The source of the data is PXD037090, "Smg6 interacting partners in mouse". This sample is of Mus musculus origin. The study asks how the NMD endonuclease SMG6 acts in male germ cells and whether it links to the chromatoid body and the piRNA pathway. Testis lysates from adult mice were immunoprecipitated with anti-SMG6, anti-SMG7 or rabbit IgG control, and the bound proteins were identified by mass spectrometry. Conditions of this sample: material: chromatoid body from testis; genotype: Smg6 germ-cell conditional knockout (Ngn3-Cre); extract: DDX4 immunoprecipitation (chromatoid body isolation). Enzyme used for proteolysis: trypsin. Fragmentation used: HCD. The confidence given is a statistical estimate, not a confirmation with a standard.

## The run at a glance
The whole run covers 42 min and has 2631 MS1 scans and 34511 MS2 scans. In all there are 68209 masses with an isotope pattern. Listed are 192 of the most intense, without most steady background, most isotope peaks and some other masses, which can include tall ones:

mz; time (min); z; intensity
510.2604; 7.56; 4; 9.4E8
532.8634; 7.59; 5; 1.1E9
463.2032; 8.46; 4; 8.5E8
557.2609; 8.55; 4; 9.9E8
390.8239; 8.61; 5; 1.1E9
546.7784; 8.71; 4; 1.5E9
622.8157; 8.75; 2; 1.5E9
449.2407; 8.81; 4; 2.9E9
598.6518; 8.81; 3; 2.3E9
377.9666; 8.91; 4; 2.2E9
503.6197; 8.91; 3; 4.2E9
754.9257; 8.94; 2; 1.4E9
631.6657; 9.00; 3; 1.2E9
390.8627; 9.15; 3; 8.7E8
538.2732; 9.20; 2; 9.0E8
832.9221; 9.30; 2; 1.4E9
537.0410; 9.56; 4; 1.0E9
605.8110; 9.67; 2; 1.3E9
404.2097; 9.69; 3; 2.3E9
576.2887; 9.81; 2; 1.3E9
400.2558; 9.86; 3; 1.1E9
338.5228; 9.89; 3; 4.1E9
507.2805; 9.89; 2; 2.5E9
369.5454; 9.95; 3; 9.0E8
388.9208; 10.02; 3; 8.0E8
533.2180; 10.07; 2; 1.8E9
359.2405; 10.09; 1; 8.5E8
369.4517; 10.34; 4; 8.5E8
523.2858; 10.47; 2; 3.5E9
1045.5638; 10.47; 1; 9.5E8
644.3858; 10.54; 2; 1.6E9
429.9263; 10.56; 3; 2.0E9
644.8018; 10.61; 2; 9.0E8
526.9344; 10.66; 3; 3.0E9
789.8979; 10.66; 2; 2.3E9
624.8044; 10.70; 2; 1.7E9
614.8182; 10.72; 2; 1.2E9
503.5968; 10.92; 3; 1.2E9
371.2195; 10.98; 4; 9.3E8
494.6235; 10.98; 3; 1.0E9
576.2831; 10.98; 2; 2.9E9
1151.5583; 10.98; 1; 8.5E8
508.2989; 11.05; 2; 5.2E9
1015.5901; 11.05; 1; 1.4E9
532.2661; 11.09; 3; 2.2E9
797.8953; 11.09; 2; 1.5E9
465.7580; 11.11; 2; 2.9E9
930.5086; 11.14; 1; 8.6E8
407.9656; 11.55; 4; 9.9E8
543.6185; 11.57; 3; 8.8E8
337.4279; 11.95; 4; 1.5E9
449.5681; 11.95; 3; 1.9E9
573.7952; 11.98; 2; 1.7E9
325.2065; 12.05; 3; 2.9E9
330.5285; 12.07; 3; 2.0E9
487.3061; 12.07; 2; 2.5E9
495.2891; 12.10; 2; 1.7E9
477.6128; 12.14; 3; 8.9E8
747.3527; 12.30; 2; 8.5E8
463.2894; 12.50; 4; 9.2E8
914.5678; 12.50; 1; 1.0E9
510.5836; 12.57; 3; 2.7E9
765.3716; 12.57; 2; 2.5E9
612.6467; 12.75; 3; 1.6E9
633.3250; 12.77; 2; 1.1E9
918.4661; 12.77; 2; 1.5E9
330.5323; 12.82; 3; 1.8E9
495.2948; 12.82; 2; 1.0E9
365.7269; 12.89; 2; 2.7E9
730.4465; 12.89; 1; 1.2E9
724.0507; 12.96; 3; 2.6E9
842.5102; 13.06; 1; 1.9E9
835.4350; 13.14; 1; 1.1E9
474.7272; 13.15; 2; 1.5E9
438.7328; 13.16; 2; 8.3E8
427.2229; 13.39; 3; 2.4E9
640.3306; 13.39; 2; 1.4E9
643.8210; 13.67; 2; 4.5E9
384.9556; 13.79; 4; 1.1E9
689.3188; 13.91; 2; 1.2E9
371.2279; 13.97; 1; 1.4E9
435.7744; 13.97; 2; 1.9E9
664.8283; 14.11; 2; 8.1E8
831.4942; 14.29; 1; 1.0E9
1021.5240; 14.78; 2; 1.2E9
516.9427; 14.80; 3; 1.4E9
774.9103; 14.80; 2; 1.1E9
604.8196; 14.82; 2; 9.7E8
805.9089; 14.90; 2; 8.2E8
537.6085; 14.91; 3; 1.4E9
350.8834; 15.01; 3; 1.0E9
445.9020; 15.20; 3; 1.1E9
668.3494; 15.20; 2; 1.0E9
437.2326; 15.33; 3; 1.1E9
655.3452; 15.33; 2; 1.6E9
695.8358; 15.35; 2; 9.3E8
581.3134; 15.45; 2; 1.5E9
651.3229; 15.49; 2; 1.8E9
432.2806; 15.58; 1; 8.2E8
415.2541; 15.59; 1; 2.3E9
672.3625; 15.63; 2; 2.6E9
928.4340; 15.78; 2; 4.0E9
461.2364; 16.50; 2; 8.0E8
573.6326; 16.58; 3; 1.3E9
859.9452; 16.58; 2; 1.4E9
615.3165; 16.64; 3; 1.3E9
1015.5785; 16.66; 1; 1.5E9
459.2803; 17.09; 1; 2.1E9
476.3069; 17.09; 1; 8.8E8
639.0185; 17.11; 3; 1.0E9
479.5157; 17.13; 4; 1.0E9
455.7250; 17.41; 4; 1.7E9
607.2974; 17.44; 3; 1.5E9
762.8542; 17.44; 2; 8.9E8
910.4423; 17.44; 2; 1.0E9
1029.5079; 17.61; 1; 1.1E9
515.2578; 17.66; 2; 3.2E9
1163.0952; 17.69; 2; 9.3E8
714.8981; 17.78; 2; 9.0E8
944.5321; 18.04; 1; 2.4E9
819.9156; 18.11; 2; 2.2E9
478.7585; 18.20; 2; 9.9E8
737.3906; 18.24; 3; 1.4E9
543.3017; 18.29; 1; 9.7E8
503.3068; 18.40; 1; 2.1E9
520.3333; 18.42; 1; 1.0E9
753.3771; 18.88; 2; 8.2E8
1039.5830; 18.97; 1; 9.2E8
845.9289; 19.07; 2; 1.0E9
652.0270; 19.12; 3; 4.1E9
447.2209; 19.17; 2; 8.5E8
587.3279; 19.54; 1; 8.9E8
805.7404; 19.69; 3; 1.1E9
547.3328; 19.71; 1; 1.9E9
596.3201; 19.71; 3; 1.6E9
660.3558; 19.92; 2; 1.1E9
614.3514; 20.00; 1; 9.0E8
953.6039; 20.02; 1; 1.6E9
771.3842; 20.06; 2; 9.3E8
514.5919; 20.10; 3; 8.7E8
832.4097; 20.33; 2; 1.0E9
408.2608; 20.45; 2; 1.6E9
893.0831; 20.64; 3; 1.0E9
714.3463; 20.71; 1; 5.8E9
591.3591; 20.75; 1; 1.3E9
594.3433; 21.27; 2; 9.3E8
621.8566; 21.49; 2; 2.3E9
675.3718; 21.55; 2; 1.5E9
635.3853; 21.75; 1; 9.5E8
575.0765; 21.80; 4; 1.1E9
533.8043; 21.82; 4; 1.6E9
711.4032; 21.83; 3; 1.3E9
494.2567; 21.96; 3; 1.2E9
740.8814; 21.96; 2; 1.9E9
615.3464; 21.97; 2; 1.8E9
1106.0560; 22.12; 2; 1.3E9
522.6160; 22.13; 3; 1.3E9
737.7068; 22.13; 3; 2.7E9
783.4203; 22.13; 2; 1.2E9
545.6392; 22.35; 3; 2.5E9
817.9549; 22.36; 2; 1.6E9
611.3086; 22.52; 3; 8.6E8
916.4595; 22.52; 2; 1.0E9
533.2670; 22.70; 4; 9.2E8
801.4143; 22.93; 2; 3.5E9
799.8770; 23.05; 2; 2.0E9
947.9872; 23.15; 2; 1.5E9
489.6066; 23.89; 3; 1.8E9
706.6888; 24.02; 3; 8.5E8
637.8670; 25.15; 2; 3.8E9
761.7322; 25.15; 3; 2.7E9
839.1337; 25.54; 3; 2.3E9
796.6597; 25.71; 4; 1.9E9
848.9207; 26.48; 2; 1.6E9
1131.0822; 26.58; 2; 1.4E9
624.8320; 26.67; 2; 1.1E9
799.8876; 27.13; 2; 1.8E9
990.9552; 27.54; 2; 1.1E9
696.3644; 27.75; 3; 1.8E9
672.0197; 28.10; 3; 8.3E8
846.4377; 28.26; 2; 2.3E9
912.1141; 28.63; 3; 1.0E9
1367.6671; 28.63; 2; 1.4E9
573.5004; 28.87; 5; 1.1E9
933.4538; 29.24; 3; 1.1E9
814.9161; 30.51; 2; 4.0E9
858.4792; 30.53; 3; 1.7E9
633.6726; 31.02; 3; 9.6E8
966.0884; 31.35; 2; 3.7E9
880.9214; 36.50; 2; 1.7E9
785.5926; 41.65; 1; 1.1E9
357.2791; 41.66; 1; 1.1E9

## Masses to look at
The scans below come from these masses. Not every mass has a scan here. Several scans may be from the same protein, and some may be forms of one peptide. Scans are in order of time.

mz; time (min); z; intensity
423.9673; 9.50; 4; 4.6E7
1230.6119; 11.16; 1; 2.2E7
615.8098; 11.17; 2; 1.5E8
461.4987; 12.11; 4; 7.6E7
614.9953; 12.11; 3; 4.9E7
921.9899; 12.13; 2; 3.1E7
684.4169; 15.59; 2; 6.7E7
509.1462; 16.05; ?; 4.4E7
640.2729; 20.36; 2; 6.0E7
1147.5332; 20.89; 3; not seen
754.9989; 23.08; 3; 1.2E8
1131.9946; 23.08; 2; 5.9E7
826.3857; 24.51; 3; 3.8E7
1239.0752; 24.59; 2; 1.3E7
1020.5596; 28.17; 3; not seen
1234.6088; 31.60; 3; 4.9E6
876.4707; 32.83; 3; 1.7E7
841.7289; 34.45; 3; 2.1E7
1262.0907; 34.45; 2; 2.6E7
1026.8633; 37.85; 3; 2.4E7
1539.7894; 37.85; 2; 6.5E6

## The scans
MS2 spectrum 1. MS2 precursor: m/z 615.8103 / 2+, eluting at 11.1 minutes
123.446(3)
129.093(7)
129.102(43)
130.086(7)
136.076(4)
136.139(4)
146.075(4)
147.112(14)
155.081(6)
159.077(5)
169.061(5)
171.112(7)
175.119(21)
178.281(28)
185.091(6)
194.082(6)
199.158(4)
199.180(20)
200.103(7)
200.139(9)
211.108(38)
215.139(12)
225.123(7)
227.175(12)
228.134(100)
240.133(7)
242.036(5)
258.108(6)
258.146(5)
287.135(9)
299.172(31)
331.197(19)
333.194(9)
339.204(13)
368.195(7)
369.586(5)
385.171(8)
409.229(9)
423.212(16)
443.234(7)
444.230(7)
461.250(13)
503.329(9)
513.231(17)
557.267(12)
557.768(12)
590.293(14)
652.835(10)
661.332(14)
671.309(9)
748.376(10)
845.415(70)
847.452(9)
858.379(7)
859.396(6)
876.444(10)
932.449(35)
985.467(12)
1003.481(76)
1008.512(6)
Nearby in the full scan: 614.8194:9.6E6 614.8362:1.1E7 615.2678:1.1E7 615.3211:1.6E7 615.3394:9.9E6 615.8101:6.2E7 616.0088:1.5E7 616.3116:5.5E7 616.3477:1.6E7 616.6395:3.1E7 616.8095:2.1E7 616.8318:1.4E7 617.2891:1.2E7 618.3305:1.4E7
Peptide candidates:
* VQASPSAEQWK [99%]
Fragment assignments:
m/z 129.10: y1-H2O
m/z 130.09: y1-NH3
m/z 147.11: y1
m/z 159.08: internal-AS
m/z 185.09: internal-SP
m/z 200.10: internal-QA
m/z 200.14: a2
m/z 211.11: b2-NH3
m/z 228.13: b2
m/z 258.11: internal-EQ
m/z 287.14: internal-QAS
m/z 299.17: b3
m/z 333.19: y2
m/z 368.20: b4-H2O
m/z 385.17: internal-PSAE
m/z 423.21: y7++
m/z 444.23: y3-NH3
m/z 461.25: y3
m/z 513.23: internal-PSAEQ
m/z 557.27: y10-H2O++
m/z 557.77: y10-NH3++
m/z 590.29: y4
m/z 661.33: y5
m/z 845.42: y7
m/z 932.45: y8
m/z 985.47: y9-H2O
m/z 1003.48: y9

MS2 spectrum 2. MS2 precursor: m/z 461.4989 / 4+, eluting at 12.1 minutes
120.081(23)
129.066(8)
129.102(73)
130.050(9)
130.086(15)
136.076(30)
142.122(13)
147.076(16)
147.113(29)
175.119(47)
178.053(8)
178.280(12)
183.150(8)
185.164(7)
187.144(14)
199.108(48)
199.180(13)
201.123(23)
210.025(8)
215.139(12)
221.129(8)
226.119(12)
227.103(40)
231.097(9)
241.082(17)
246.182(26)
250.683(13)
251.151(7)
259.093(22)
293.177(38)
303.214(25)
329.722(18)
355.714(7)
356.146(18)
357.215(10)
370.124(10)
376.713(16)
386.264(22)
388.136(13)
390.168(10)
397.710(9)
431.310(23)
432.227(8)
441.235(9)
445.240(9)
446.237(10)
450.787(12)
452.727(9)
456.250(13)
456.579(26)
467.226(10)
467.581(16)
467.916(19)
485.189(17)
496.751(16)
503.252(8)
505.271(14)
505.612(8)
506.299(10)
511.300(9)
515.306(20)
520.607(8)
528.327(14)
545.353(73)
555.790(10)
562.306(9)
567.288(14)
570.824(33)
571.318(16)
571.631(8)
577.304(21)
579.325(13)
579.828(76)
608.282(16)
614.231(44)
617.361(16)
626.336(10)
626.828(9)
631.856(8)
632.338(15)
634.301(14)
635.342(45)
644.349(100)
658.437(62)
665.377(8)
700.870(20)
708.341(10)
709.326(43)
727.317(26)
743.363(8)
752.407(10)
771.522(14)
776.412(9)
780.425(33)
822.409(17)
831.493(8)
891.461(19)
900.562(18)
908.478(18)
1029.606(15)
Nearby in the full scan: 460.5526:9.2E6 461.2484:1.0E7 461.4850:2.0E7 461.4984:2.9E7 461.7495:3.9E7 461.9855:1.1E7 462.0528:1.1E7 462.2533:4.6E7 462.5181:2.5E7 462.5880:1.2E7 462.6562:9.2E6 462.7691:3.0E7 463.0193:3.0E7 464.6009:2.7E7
Peptide candidates:
* LTDIHGNALQYNKEVK [99%]
Fragment assignments:
m/z 129.10: y1-H2O
m/z 130.09: y1-NH3
m/z 136.08: imm. Y
m/z 147.11: y1
m/z 187.14: a2
m/z 215.14: b2
m/z 246.18: y2
m/z 357.22: y3-H2O
m/z 446.24: y7-NH3++
m/z 467.58: y12+++
m/z 467.92: y12+++ M+1
m/z 505.27: y13+++
m/z 577.30: y15+++
m/z 617.36: y5
m/z 632.34: y11++
m/z 700.87: y12++
m/z 780.43: y6
m/z 822.41: b8
m/z 891.46: y7-NH3
m/z 908.48: y7

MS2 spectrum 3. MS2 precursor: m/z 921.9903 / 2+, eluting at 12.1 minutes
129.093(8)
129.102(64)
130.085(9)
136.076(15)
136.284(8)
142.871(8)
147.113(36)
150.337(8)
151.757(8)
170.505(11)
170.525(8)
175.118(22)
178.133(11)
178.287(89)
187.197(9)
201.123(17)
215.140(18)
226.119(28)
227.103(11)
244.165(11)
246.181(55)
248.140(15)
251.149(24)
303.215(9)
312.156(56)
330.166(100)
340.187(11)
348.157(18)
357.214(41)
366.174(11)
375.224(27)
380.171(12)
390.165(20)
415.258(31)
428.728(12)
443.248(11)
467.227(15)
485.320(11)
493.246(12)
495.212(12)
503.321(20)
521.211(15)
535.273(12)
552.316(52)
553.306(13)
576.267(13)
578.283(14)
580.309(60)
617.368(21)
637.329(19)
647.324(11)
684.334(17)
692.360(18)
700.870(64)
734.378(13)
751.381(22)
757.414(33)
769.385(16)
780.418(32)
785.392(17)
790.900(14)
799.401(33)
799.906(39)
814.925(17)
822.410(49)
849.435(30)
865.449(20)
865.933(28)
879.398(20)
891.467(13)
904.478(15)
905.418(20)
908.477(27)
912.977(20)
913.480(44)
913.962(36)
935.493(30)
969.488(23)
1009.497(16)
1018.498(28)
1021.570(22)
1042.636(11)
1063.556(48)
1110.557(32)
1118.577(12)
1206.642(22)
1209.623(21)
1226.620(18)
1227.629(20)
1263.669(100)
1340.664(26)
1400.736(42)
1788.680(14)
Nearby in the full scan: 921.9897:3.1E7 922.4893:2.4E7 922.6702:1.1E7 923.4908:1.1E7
Same neutral mass as scan 2, in a different charge state and at about the same time. Recurring here: scan 2's b2, b8, y1, y2, y5, y6, y7 and y12++.
Peptide candidates:
* LTDIHGNALQYNKEVK [99%]
Fragment assignments:
m/z 129.10: y1-H2O
m/z 130.09: y1-NH3
m/z 136.08: imm. Y
m/z 147.11: y1
m/z 215.14: b2
m/z 246.18: y2
m/z 251.15: internal-IH
m/z 312.16: b3-H2O
m/z 330.17: b3
m/z 357.21: y3-H2O
m/z 375.22: y3
m/z 380.17: internal-HGNA
m/z 415.26: a4
m/z 443.25: b4
m/z 467.23: internal-TDIH
m/z 503.32: y4
m/z 552.32: a5
m/z 580.31: b5
m/z 617.37: y5
m/z 637.33: b6
m/z 692.36: y12-NH3++
m/z 700.87: y12++
m/z 751.38: b7
m/z 757.41: y13++
m/z 780.42: y6
m/z 790.90: b14-NH3++
m/z 799.40: b14++
m/z 799.91: b14++ M+1
m/z 814.93: y14++
m/z 822.41: b8
m/z 865.45: y15++
m/z 891.47: y7-NH3
m/z 908.48: y7
m/z 912.98: prec-H2O++
m/z 913.48: prec-NH3++
m/z 935.49: b9
m/z 1021.57: y8
m/z 1063.56: b10
m/z 1206.64: y10
m/z 1226.62: b11
m/z 1227.63: b11 M+1
m/z 1263.67: y11
m/z 1340.66: b12
m/z 1400.74: y12

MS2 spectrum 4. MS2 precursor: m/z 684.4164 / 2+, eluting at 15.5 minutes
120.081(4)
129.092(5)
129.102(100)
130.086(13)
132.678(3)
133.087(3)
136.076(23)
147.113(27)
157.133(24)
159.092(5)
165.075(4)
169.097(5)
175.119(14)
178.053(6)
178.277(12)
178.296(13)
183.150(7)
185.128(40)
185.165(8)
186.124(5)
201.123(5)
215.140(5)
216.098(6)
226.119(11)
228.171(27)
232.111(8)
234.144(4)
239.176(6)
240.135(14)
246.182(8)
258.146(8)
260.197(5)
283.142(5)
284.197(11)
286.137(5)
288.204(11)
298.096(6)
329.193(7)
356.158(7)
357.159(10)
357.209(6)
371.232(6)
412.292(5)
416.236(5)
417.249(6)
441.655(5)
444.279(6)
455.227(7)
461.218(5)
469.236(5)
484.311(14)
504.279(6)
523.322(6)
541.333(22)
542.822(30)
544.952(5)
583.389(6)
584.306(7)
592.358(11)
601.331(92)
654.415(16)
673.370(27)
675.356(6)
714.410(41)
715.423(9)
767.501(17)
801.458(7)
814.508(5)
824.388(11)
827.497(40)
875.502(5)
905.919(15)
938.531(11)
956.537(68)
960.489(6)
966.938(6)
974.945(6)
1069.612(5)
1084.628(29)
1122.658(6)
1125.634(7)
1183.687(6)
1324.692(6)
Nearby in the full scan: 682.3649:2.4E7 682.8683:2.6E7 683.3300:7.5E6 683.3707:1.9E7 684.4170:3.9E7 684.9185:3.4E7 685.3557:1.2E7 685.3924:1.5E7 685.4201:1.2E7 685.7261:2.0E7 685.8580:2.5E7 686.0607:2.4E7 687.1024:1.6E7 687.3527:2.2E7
Peptide candidates:
* ALVKEILPSGNVK [99%]
Fragment assignments:
m/z 129.10: y1-H2O
m/z 130.09: y1-NH3
m/z 147.11: y1
m/z 157.13: a2
m/z 185.13: b2
m/z 228.17: y2-H2O
m/z 240.14: internal-KE-H2O
m/z 246.18: y2
m/z 258.15: internal-KE
m/z 284.20: b3
m/z 356.16: internal-PSGN
m/z 412.29: b4
m/z 417.25: y4
m/z 455.23: internal-PSGNV
m/z 484.31: internal-KEIL
m/z 504.28: y5
m/z 523.32: b5-H2O
m/z 541.33: b5
m/z 542.82: y10++
m/z 584.31: y6-NH3
m/z 592.36: y11++
m/z 601.33: y6
m/z 654.42: b6
m/z 714.41: y7
m/z 767.50: b7
m/z 827.50: y8
m/z 938.53: y9-H2O
m/z 956.54: y9
m/z 1084.63: y10
m/z 1122.66: b11
m/z 1183.69: y11

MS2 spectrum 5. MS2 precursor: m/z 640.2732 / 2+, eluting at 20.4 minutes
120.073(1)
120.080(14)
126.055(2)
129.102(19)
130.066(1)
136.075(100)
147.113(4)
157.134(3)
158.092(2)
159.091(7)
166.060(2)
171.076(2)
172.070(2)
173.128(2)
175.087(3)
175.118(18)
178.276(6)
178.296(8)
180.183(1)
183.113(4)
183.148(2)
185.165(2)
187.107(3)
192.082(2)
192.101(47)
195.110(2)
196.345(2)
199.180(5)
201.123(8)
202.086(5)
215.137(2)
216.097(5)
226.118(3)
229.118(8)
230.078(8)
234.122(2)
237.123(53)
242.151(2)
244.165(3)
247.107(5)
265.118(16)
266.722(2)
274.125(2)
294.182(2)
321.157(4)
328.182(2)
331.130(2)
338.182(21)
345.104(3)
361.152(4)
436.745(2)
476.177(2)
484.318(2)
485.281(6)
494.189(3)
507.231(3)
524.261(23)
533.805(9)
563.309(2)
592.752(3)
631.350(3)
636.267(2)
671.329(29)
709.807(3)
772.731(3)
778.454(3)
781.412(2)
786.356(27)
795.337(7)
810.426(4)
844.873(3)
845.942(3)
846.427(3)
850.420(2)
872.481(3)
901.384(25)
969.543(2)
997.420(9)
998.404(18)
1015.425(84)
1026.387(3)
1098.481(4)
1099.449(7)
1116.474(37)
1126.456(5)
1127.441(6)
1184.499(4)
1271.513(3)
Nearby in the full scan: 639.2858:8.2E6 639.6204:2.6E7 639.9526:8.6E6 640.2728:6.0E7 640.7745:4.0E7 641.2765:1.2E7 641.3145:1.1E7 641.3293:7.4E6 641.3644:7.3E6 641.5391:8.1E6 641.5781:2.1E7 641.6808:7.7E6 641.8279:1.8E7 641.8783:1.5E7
Peptide candidates:
* YTNDDFWYR [99%]
Fragment assignments:
m/z 120.08: imm. F
m/z 136.08: imm. Y
m/z 158.09: y1-NH3
m/z 159.09: imm. W
m/z 175.12: y1
m/z 216.10: internal-TN
m/z 230.08: internal-ND
m/z 237.12: a2
m/z 247.11: b2-H2O
m/z 265.12: b2
m/z 321.16: y2-NH3
m/z 338.18: y2
m/z 345.10: internal-NDD
m/z 361.15: b3-H2O
m/z 476.18: b4-H2O
m/z 494.19: b4
m/z 507.23: y3-NH3
m/z 524.26: y3
m/z 671.33: y4
m/z 786.36: y5
m/z 901.38: y6
m/z 997.42: y7-H2O
m/z 998.40: y7-NH3
m/z 1015.43: y7
m/z 1099.45: y8-NH3
m/z 1116.47: y8

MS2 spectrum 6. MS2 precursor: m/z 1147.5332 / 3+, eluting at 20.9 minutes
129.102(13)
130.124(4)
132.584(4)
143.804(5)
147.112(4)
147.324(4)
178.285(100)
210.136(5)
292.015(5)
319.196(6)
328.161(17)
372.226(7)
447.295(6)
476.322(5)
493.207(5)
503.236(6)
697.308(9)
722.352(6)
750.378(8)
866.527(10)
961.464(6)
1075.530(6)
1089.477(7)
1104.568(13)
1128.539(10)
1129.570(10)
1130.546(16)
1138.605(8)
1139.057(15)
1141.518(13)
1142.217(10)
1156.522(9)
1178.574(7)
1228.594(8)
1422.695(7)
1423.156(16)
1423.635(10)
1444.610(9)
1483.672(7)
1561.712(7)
Peptide candidates:
* AQQMHTGPVLDVC[Carbamidomethyl]WSDDGSKVFTASC[Carbamidomethyl]DKTAK as its M+1 isotope [90%]
Fragment assignments:
m/z 129.10: y1-H2O
m/z 147.11: y1
m/z 319.20: y3
m/z 328.16: b3
m/z 372.23: internal-GSKV
m/z 447.30: y4
m/z 697.31: b6
m/z 722.35: y6
m/z 750.38: y14++
m/z 1128.54: y10
m/z 1141.52: prec-NH3+++
m/z 1156.52: b21++
m/z 1178.57: b11

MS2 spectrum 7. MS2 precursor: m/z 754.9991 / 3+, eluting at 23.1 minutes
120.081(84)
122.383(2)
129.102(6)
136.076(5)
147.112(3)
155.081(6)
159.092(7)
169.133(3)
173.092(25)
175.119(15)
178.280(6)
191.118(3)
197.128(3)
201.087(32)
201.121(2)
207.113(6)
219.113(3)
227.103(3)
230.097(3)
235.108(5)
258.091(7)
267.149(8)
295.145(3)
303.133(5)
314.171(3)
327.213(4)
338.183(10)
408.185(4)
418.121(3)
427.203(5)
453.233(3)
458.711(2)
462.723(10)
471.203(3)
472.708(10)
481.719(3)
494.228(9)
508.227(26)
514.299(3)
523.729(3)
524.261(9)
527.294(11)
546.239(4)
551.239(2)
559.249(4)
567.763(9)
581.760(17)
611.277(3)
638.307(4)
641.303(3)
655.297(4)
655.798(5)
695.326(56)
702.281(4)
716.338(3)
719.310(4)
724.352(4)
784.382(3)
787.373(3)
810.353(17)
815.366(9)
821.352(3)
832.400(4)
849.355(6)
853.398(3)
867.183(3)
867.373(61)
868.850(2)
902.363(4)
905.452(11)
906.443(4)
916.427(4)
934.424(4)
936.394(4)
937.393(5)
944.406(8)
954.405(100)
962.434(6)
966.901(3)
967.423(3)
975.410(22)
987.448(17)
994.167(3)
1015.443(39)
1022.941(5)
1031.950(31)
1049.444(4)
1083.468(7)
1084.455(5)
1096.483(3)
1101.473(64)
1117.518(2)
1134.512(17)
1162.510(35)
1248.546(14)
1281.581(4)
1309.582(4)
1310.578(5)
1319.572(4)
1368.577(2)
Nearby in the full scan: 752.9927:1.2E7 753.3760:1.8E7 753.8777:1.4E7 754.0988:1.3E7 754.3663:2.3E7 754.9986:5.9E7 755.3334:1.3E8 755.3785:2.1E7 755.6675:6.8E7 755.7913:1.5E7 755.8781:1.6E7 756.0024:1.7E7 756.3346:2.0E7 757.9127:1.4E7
Peptide candidates:
* AEIGRPC[Carbamidomethyl]C[Carbamidomethyl]AFFSGDGNWYR [99%]
Fragment assignments:
m/z 120.08: imm. F
m/z 136.08: imm. Y
m/z 159.09: imm. W
m/z 173.09: a2
m/z 175.12: y1
m/z 191.12: internal-AF-CO
m/z 201.09: b2
m/z 207.11: internal-FS-CO
m/z 219.11: internal-AF
m/z 230.10: internal-PC[Carbamidomethyl]-CO
m/z 235.11: internal-FS
m/z 258.09: internal-PC[Carbamidomethyl]
m/z 267.15: internal-FF-CO
m/z 295.15: internal-FF
m/z 314.17: b3
m/z 327.21: internal-IGR
m/z 338.18: y2
m/z 418.12: internal-PC[Carbamidomethyl]C[Carbamidomethyl]
m/z 472.71: b8++
m/z 508.23: b9++
m/z 524.26: y3
m/z 527.29: b5
m/z 551.24: y9++
m/z 581.76: b10++
m/z 638.31: y4
m/z 655.30: b11++
m/z 655.80: b11++ M+1
m/z 695.33: y5
m/z 784.38: b7
m/z 810.35: y6
m/z 849.36: y7-H2O
m/z 867.37: y7
m/z 868.85: y14++
m/z 936.39: y8-H2O
m/z 937.39: y8-H2O M+1
m/z 944.41: b8
m/z 954.41: y8
m/z 966.90: y16-NH3++
m/z 975.41: y16++
m/z 987.45: a9
m/z 1015.44: b9
m/z 1022.94: y17-H2O++
m/z 1031.95: y17++
m/z 1083.47: y9-H2O
m/z 1084.46: y9-NH3
m/z 1096.48: y18++
m/z 1101.47: y9
m/z 1134.51: a10
m/z 1162.51: b10
m/z 1248.55: y10
m/z 1281.58: a11
m/z 1309.58: b11
m/z 1310.58: b11 M+1
m/z 1319.57: y11

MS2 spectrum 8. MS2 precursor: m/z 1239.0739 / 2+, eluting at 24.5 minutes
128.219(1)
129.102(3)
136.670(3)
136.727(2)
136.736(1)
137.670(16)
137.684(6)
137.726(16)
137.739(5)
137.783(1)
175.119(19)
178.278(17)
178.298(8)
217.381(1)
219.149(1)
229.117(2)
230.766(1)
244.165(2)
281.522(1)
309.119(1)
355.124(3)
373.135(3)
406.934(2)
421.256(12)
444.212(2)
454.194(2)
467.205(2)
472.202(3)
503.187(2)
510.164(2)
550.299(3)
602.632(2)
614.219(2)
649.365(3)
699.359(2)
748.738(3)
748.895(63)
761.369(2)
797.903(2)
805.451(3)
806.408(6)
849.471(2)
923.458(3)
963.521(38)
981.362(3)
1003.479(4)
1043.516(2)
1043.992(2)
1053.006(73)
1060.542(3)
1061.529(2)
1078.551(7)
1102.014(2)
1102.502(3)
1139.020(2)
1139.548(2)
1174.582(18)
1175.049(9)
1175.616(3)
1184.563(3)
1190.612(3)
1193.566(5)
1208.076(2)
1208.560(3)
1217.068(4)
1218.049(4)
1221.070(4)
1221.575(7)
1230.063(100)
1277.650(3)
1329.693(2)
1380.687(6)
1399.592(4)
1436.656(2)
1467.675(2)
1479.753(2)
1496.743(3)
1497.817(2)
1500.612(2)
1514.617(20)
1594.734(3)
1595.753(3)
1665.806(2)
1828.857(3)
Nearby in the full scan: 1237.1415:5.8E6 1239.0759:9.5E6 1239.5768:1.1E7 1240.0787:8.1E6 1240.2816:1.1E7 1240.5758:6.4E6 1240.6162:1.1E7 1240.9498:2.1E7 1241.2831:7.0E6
Peptide candidates:
* EAGDVC[Carbamidomethyl]YADVYRDGTGVVEFVR [99%]
Fragment assignments:
m/z 175.12: y1
m/z 229.12: internal-VE
m/z 355.12: b4-H2O
m/z 373.14: b4
m/z 421.26: y3
m/z 454.19: b5-H2O
m/z 472.20: b5
m/z 510.16: internal-C[Carbamidomethyl]YAD
m/z 550.30: y4
m/z 614.22: b6-H2O
m/z 649.37: y5
m/z 699.36: y12++
m/z 748.90: y13++
m/z 805.45: y7
m/z 806.41: y14++
m/z 923.46: y16++
m/z 963.52: y9
m/z 981.36: b9
m/z 1003.48: y17++
m/z 1053.01: y18++
m/z 1060.54: y10-H2O
m/z 1061.53: y10-NH3
m/z 1078.55: y10
m/z 1102.01: y19-NH3++
m/z 1230.06: prec-H2O++
m/z 1380.69: y12-NH3
m/z 1399.59: b12
m/z 1479.75: y13-NH3
m/z 1514.62: b13
m/z 1665.81: y15-NH3

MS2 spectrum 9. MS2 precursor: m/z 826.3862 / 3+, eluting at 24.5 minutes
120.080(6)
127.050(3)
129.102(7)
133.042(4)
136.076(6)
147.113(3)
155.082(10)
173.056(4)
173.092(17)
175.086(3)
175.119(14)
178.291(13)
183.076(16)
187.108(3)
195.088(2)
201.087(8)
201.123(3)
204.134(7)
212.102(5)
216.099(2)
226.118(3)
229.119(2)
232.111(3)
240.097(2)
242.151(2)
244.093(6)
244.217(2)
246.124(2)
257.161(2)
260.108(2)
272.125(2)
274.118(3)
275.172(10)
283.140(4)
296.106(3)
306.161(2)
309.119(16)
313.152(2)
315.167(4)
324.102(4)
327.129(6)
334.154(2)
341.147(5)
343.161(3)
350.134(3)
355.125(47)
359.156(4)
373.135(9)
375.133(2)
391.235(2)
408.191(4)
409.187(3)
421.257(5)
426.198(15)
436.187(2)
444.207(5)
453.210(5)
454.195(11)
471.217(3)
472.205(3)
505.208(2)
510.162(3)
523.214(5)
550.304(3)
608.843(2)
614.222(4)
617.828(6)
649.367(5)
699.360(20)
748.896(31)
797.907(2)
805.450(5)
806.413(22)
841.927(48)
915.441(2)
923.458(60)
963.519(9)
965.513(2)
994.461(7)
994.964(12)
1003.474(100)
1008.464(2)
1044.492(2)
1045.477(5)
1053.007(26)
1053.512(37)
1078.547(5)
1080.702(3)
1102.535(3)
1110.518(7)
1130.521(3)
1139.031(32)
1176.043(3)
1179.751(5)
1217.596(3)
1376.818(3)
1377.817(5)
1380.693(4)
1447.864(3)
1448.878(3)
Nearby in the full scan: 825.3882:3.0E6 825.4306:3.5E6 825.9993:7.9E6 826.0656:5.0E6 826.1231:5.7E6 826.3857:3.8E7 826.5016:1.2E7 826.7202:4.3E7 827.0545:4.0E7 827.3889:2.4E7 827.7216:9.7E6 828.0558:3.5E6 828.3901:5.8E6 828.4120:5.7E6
Same neutral mass as scan 8, at another charge and at about the same time. Recurring here: scan 8's y9, y10, y12++, y13++, y14++, y16++, y17++ and y18++.
Peptide candidates:
* EAGDVC[Carbamidomethyl]YADVYRDGTGVVEFVR [99%]
Fragment assignments:
m/z 120.08: imm. F
m/z 133.04: imm. C(cam)
m/z 136.08: imm. Y
m/z 173.06: internal-GD
m/z 173.09: a2
m/z 175.12: y1
m/z 183.08: b2-H2O
m/z 201.09: b2
m/z 201.12: internal-VE-CO
m/z 216.10: internal-GTG
m/z 229.12: internal-VE
m/z 232.11: internal-VC[Carbamidomethyl]-CO
m/z 240.10: b3-H2O
m/z 244.09: internal-AGD
m/z 257.16: y2-NH3
m/z 260.11: internal-VC[Carbamidomethyl]
m/z 272.13: internal-GDV
m/z 296.11: internal-C[Carbamidomethyl]Y-CO
m/z 315.17: internal-GTGV
m/z 324.10: internal-C[Carbamidomethyl]Y
m/z 343.16: internal-AGDV
m/z 350.13: internal-YAD
m/z 355.13: b4-H2O
m/z 373.14: b4
m/z 375.13: internal-DVC[Carbamidomethyl]
m/z 421.26: y3
m/z 444.21: a5
m/z 454.20: b5-H2O
m/z 472.21: b5
m/z 510.16: internal-C[Carbamidomethyl]YAD
m/z 550.30: y4
m/z 614.22: b6-H2O
m/z 617.83: y11++
m/z 649.37: y5
m/z 699.36: y12++
m/z 748.90: y13++
m/z 805.45: y7
m/z 806.41: y14++
m/z 841.93: y15++
m/z 923.46: y16++
m/z 963.52: y9
m/z 994.46: y17-H2O++
m/z 994.96: y17-NH3++
m/z 1003.47: y17++
m/z 1044.49: y18-NH3++
m/z 1053.01: y18++
m/z 1053.51: y18++ M+1
m/z 1078.55: y10
m/z 1110.52: y19++
m/z 1130.52: y20-NH3++
m/z 1139.03: y20++
m/z 1380.69: y12-NH3

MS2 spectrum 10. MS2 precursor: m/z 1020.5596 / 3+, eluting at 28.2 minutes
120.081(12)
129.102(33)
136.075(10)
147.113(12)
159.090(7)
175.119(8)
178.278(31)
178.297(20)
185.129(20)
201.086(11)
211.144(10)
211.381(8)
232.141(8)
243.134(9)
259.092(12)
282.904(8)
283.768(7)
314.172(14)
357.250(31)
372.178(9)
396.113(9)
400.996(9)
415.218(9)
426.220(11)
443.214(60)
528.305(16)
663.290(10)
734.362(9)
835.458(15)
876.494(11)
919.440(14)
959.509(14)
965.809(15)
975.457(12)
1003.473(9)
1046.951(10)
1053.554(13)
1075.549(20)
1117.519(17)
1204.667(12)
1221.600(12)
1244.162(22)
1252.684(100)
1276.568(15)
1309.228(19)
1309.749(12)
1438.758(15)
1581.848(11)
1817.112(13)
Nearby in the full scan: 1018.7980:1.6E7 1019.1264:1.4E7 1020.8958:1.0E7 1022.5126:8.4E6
Peptide candidates:
* LAEELPSLTHLNLSGNNLKDISTLEPLK [90%]
Fragment assignments:
m/z 129.10: y1-H2O
m/z 147.11: y1
m/z 185.13: b2
m/z 314.17: b3
m/z 357.25: y3
m/z 372.18: internal-EEL
m/z 415.22: a4
m/z 443.21: b4
m/z 835.46: b8-H2O
m/z 1204.67: b11
m/z 1244.16: y23-NH3++
m/z 1252.68: y23++
m/z 1309.23: y24++

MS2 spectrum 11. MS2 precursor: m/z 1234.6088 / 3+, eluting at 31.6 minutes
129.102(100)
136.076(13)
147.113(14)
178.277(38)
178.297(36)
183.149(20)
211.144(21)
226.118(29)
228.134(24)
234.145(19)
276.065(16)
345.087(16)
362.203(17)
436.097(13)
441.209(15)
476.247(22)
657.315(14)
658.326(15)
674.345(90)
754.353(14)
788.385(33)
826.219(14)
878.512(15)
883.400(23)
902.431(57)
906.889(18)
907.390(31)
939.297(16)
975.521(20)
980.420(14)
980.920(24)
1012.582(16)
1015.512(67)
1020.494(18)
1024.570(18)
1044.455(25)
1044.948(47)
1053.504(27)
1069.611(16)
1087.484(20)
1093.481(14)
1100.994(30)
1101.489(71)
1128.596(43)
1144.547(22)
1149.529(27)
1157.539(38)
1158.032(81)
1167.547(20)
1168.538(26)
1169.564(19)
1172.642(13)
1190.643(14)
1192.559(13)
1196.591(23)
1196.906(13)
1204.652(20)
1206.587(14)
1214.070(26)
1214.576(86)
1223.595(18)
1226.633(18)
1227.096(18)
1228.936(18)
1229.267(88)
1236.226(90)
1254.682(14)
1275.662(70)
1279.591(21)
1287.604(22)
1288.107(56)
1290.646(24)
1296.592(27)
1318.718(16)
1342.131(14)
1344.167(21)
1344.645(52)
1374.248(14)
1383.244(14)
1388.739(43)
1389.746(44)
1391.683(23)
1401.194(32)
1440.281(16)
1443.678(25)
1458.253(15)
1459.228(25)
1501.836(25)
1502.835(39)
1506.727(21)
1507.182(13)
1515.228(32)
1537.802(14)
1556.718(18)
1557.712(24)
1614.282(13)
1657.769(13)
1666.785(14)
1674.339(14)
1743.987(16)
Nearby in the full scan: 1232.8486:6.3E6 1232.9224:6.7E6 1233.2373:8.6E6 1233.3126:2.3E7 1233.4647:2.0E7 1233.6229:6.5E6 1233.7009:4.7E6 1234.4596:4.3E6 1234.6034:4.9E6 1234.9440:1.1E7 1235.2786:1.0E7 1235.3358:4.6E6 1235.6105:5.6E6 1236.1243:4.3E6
Peptide candidates:
* DC[Carbamidomethyl]C[Carbamidomethyl]C[Carbamidomethyl]TELQKQIEKHEQILLFLLNNPTNQSK [99%]
Fragment assignments:
m/z 129.10: y1-H2O
m/z 147.11: y1
m/z 234.15: y2
m/z 276.07: b2
m/z 362.20: y3
m/z 436.10: b3
m/z 441.21: internal-PTNQ
m/z 476.25: y4
m/z 657.32: y6-NH3
m/z 674.35: y6
m/z 788.39: y7
m/z 826.22: b6
m/z 902.43: y8
m/z 906.89: b14-H2O++
m/z 907.39: b14-NH3++
m/z 939.30: b7
m/z 980.42: b15++
m/z 980.92: b15++ M+1
m/z 1015.51: y9
m/z 1044.46: b16++
m/z 1044.95: b16++ M+1
m/z 1100.99: b17++
m/z 1101.49: b17++ M+1
m/z 1128.60: y10
m/z 1157.54: b18++
m/z 1158.03: b18++ M+1
m/z 1214.07: b19++
m/z 1228.94: prec-NH3+++
m/z 1275.66: y11
m/z 1287.60: b20++
m/z 1288.11: b20++ M+1
m/z 1344.17: b21++
m/z 1388.74: y12
m/z 1389.75: y12 M+1
m/z 1391.68: b22-H2O++
m/z 1501.84: y13
m/z 1502.84: y13 M+1
Likely co-fragmented peptide: LNKPFLFDTKPLIVQYEVNFQNGIEC[Carbamidomethyl]GGAYVK (3+), giving b2 228.13, y7 754.35, y8 883.40, y10 1053.50, y11 1167.55, y14 1556.72

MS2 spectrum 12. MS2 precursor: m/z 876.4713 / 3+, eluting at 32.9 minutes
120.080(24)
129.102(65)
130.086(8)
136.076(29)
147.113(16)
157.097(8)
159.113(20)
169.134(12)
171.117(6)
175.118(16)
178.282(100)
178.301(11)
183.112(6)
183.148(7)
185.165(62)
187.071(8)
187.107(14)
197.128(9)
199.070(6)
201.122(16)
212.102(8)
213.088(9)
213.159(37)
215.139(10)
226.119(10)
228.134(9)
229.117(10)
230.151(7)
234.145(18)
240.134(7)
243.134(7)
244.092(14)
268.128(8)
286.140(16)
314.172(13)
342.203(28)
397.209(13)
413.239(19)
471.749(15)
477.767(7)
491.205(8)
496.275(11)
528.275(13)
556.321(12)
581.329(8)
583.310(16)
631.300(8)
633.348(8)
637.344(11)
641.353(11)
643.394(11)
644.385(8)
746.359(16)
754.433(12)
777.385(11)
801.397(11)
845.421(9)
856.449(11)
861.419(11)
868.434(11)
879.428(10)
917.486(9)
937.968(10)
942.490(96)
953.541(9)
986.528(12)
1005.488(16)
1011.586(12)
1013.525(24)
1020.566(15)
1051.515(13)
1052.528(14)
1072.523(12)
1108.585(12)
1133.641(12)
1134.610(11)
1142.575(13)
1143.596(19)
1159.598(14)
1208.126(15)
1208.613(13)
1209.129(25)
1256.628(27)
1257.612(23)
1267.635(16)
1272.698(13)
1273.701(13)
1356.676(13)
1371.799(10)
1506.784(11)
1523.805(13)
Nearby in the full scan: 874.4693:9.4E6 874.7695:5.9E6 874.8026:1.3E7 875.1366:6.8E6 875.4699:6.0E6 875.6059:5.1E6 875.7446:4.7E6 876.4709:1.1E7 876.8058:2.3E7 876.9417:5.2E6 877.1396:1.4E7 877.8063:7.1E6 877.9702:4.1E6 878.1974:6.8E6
Peptide candidates:
* VLEALDLYNKLVNEAPVYSVYSK [99%]
Fragment assignments:
m/z 129.10: y1-H2O
m/z 130.09: y1-NH3
m/z 136.08: imm. Y
m/z 147.11: y1
m/z 185.17: a2
m/z 213.16: b2
m/z 234.15: y2
m/z 314.17: internal-LEA
m/z 342.20: b3
m/z 397.21: y3
m/z 413.24: b4
m/z 471.75: y8++
m/z 496.28: y4
m/z 583.31: y5
m/z 641.35: b6
m/z 746.36: y6
m/z 754.43: b7
m/z 917.49: b8
m/z 942.49: y8
m/z 1013.53: y9
m/z 1134.61: y20-H2O++
m/z 1142.58: y10
m/z 1143.60: y20++
m/z 1208.13: y21++
m/z 1256.63: y11
m/z 1272.70: b11
m/z 1273.70: b11 M+1
m/z 1371.80: b12

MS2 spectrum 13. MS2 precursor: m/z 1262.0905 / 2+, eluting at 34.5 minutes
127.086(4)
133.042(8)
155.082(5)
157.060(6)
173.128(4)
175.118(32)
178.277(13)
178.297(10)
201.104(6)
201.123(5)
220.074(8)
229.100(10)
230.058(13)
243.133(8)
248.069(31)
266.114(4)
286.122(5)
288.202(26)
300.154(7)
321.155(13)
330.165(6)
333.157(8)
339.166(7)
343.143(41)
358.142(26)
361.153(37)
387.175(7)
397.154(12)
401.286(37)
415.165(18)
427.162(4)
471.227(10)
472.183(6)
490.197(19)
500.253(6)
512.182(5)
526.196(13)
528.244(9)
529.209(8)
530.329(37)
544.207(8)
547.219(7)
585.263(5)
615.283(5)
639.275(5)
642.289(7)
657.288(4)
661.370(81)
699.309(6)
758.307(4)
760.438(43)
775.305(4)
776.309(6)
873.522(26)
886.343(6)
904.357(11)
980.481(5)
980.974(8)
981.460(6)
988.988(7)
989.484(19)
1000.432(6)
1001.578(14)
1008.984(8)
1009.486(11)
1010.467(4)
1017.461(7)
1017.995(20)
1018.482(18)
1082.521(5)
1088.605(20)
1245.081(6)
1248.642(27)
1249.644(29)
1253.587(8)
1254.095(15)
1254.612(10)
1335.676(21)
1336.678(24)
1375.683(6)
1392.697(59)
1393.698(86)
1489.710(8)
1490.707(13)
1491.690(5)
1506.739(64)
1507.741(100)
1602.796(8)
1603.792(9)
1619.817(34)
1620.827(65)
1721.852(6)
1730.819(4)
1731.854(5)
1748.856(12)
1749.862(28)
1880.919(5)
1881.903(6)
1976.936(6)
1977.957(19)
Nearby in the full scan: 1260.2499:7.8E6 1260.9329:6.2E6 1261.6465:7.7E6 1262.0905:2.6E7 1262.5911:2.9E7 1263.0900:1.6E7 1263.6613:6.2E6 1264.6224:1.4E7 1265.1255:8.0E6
Peptide candidates:
* C[Carbamidomethyl]SLEGPMELNGSC[Carbamidomethyl]SQLVMELLR [99%]
Fragment assignments:
m/z 127.09: internal-GP-CO
m/z 133.04: a1
m/z 155.08: internal-GP
m/z 173.13: internal-SL-CO
m/z 175.12: y1
m/z 201.10: internal-PM-CO
m/z 201.12: internal-SL
m/z 220.07: a2
m/z 229.10: internal-PM
m/z 230.06: b2-H2O
m/z 243.13: internal-LE
m/z 248.07: b2
m/z 286.12: internal-GPM
m/z 288.20: y2
m/z 300.15: internal-LEG
m/z 330.17: internal-SLE
m/z 333.16: a3
m/z 343.14: b3-H2O
m/z 358.14: internal-PME
m/z 361.15: b3
m/z 401.29: y3
m/z 415.17: internal-EGPM
m/z 471.23: internal-PMEL
m/z 472.18: b4-H2O
m/z 490.20: b4
m/z 529.21: b5-H2O
m/z 530.33: y4
m/z 547.22: b5
m/z 642.29: internal-PMELNG
m/z 661.37: y5
m/z 760.44: y6
m/z 775.31: b7
m/z 873.52: y7
m/z 886.34: b8-H2O
m/z 904.36: b8
m/z 988.99: y17++
m/z 1001.58: y8
m/z 1008.98: y18-NH3++
m/z 1009.49: y18-NH3++ M+1
m/z 1088.61: y9
m/z 1248.64: y10
m/z 1249.64: y10 M+1
m/z 1335.68: y11
m/z 1336.68: y11 M+1
m/z 1392.70: y12
m/z 1393.70: y12 M+1
m/z 1489.71: y13-NH3
m/z 1490.71: y13-NH3 M+1
m/z 1506.74: y13
m/z 1507.74: y13 M+1
m/z 1602.80: y14-NH3
m/z 1603.79: y14-NH3 M+1
m/z 1619.82: y14
m/z 1620.83: y14 M+1
m/z 1731.85: y15-NH3
m/z 1748.86: y15

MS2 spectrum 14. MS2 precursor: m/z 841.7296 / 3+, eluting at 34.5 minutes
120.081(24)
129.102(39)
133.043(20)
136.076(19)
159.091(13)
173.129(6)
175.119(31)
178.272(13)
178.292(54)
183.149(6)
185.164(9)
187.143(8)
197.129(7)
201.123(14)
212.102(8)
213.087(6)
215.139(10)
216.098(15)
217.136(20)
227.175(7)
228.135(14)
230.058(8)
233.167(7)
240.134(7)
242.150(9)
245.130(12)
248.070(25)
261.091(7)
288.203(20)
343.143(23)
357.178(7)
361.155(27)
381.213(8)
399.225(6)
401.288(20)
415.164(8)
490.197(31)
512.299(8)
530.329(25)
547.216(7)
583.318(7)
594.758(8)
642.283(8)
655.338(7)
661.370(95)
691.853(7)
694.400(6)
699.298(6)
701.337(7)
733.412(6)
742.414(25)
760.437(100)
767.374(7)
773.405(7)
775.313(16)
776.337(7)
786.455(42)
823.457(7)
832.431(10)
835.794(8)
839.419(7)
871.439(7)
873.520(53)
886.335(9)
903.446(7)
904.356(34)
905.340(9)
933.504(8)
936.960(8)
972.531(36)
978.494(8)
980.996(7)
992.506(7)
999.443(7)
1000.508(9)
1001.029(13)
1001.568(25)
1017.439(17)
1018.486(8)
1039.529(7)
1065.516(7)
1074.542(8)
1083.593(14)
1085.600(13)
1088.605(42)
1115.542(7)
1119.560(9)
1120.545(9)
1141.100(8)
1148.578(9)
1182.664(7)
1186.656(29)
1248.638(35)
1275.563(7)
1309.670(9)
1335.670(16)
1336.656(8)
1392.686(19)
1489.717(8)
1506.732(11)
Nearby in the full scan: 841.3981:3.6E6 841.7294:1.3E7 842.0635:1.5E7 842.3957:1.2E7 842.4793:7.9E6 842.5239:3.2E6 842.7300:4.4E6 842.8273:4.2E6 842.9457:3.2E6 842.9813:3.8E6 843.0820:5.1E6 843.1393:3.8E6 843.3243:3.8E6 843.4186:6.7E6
The same neutral mass as scan 13, in a different charge state and at about the same time. The peaks in common include scan 13's y6, y7, y8, y9, y10, y11, y12 and y13.
Peptide candidates:
* C[Carbamidomethyl]SLEGPMELNGSC[Carbamidomethyl]SQLVMELLR [99%]
Fragment assignments:
m/z 133.04: a1
m/z 173.13: internal-SL-CO
m/z 175.12: y1
m/z 201.12: internal-SL
m/z 216.10: internal-SQ
m/z 227.18: internal-LL
m/z 228.14: internal-LN
m/z 230.06: b2-H2O
m/z 242.15: internal-QL
m/z 248.07: b2
m/z 261.09: internal-ME
m/z 288.20: y2
m/z 343.14: b3-H2O
m/z 357.18: internal-ELN
m/z 361.16: b3
m/z 401.29: y3
m/z 415.16: internal-EGPM
m/z 490.20: b4
m/z 530.33: y4
m/z 547.22: b5
m/z 661.37: y5
m/z 742.41: y6-H2O
m/z 760.44: y6
m/z 775.31: b7
m/z 873.52: y7
m/z 886.34: b8-H2O
m/z 904.36: b8
m/z 999.44: b9-H2O
m/z 1001.57: y8
m/z 1017.44: b9
m/z 1088.61: y9
m/z 1248.64: y10
m/z 1335.67: y11
m/z 1392.69: y12
m/z 1489.72: y13-NH3
m/z 1506.73: y13

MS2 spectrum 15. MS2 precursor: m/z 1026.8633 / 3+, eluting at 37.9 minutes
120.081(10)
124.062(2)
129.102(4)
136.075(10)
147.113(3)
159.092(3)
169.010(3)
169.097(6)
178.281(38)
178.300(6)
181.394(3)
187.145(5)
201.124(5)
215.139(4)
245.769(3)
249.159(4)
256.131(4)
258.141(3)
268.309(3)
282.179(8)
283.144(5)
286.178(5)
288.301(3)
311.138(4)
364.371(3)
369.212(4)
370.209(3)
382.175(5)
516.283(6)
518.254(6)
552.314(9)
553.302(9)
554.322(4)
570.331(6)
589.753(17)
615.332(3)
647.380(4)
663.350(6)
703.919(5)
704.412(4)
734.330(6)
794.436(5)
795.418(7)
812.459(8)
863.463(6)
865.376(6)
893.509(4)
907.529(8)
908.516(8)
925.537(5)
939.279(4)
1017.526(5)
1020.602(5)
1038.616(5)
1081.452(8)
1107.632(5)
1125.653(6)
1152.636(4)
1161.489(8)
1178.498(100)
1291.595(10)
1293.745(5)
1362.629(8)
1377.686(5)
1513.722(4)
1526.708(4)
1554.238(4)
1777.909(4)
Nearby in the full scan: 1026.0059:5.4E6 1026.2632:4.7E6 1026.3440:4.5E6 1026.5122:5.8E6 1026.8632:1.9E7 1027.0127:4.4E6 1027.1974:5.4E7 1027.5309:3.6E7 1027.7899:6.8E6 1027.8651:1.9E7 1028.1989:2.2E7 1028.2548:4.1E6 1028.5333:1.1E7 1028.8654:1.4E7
Peptide candidates:
* TIAANVLEIISPALFYAIPSEMSENQEK [99%]
Fragment assignments:
m/z 120.08: imm. F
m/z 129.10: y1-H2O
m/z 136.08: imm. Y
m/z 147.11: y1
m/z 169.10: internal-PA
m/z 187.15: a2
m/z 201.12: internal-IS
m/z 215.14: b2
m/z 256.13: internal-SPA
m/z 258.14: y2-H2O
m/z 283.14: internal-FY-CO
m/z 286.18: b3
m/z 311.14: internal-FY
m/z 369.21: internal-ISPA
m/z 370.21: internal-IAAN
m/z 382.18: internal-FYA
m/z 518.25: y4
m/z 552.31: b6-H2O
m/z 553.30: b6-NH3
m/z 570.33: b6
m/z 589.75: y10++
m/z 663.35: internal-PALFYA
m/z 734.33: y6
m/z 794.44: b8-H2O
m/z 795.42: b8-NH3
m/z 812.46: b8
m/z 865.38: y7
m/z 907.53: b9-H2O
m/z 908.52: b9-NH3
m/z 925.54: b9
m/z 1020.60: b10-H2O
m/z 1038.62: b10
m/z 1081.45: y9
m/z 1107.63: b11-H2O
m/z 1125.65: b11
m/z 1161.49: y10-NH3
m/z 1178.50: y10
m/z 1291.60: y11
m/z 1293.75: b13
m/z 1362.63: y12

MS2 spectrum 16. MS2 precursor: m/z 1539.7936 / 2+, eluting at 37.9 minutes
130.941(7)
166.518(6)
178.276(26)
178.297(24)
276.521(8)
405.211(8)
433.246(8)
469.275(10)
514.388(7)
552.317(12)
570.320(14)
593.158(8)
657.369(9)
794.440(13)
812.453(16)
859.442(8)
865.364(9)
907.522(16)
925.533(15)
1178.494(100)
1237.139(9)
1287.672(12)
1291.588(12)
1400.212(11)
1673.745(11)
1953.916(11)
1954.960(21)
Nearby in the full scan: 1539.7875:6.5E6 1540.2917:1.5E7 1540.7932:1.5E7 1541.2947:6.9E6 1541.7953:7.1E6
The same neutral mass as scan 15, at another charge and at about the same time. The peaks in common include scan 15's b6, b8, b9, y7, y10 and y11.
Peptide candidates:
* TIAANVLEIISPALFYAIPSEMSENQEK [90%]
Fragment assignments:
m/z 552.32: b6-H2O
m/z 570.32: b6
m/z 794.44: b8-H2O
m/z 812.45: b8
m/z 865.36: y7
m/z 907.52: b9-H2O
m/z 925.53: b9
m/z 1178.49: y10
m/z 1291.59: y11
m/z 1953.92: y17

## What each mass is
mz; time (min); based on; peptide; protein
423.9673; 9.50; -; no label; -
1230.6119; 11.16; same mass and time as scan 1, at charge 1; VQASPSAEQWK; Tdrd1
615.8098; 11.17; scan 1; VQASPSAEQWK; Tdrd1
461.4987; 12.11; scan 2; LTDIHGNALQYNKEVK; Bpnt1
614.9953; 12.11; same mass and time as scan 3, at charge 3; LTDIHGNALQYNKEVK; Bpnt1
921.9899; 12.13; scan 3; LTDIHGNALQYNKEVK; Bpnt1
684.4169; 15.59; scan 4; ALVKEILPSGNVK; Tdrd1
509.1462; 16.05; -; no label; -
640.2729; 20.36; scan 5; YTNDDFWYR; Tdrd1
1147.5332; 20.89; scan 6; AQQMHTGPVLDVC[Carbamidomethyl]WSDDGSKVFTASC[Carbamidomethyl]DKTAK as its M+1 isotope; Rae1
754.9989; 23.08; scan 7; AEIGRPC[Carbamidomethyl]C[Carbamidomethyl]AFFSGDGNWYR; Tdrd1
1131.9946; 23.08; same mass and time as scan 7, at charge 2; AEIGRPC[Carbamidomethyl]C[Carbamidomethyl]AFFSGDGNWYR; Tdrd1
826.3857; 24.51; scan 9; EAGDVC[Carbamidomethyl]YADVYRDGTGVVEFVR; Srsf1
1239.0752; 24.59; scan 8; EAGDVC[Carbamidomethyl]YADVYRDGTGVVEFVR; Srsf1
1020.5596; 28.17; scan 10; LAEELPSLTHLNLSGNNLKDISTLEPLK; Anp32b
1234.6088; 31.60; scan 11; DC[Carbamidomethyl]C[Carbamidomethyl]C[Carbamidomethyl]TELQKQIEKHEQILLFLLNNPTNQSK; Tdrd1
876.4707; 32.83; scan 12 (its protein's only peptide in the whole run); VLEALDLYNKLVNEAPVYSVYSK; Stam2 (rests on one peptide)
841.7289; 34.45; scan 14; C[Carbamidomethyl]SLEGPMELNGSC[Carbamidomethyl]SQLVMELLR; Tdrd1
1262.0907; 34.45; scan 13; C[Carbamidomethyl]SLEGPMELNGSC[Carbamidomethyl]SQLVMELLR; Tdrd1
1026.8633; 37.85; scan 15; TIAANVLEIISPALFYAIPSEMSENQEK; Tdrd1
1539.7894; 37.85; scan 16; TIAANVLEIISPALFYAIPSEMSENQEK; Tdrd1

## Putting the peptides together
- Scans 1, 4, 5, 7, 11, 13, 14, 15 and 16: 7 peptides of Tudor domain-containing protein 1 (Tdrd1, Q99MV1). These scans cover residues 757-788, 914-924, 933-960, 993-1001, 1047-1068 and 1133-1162 of its 1172 residues.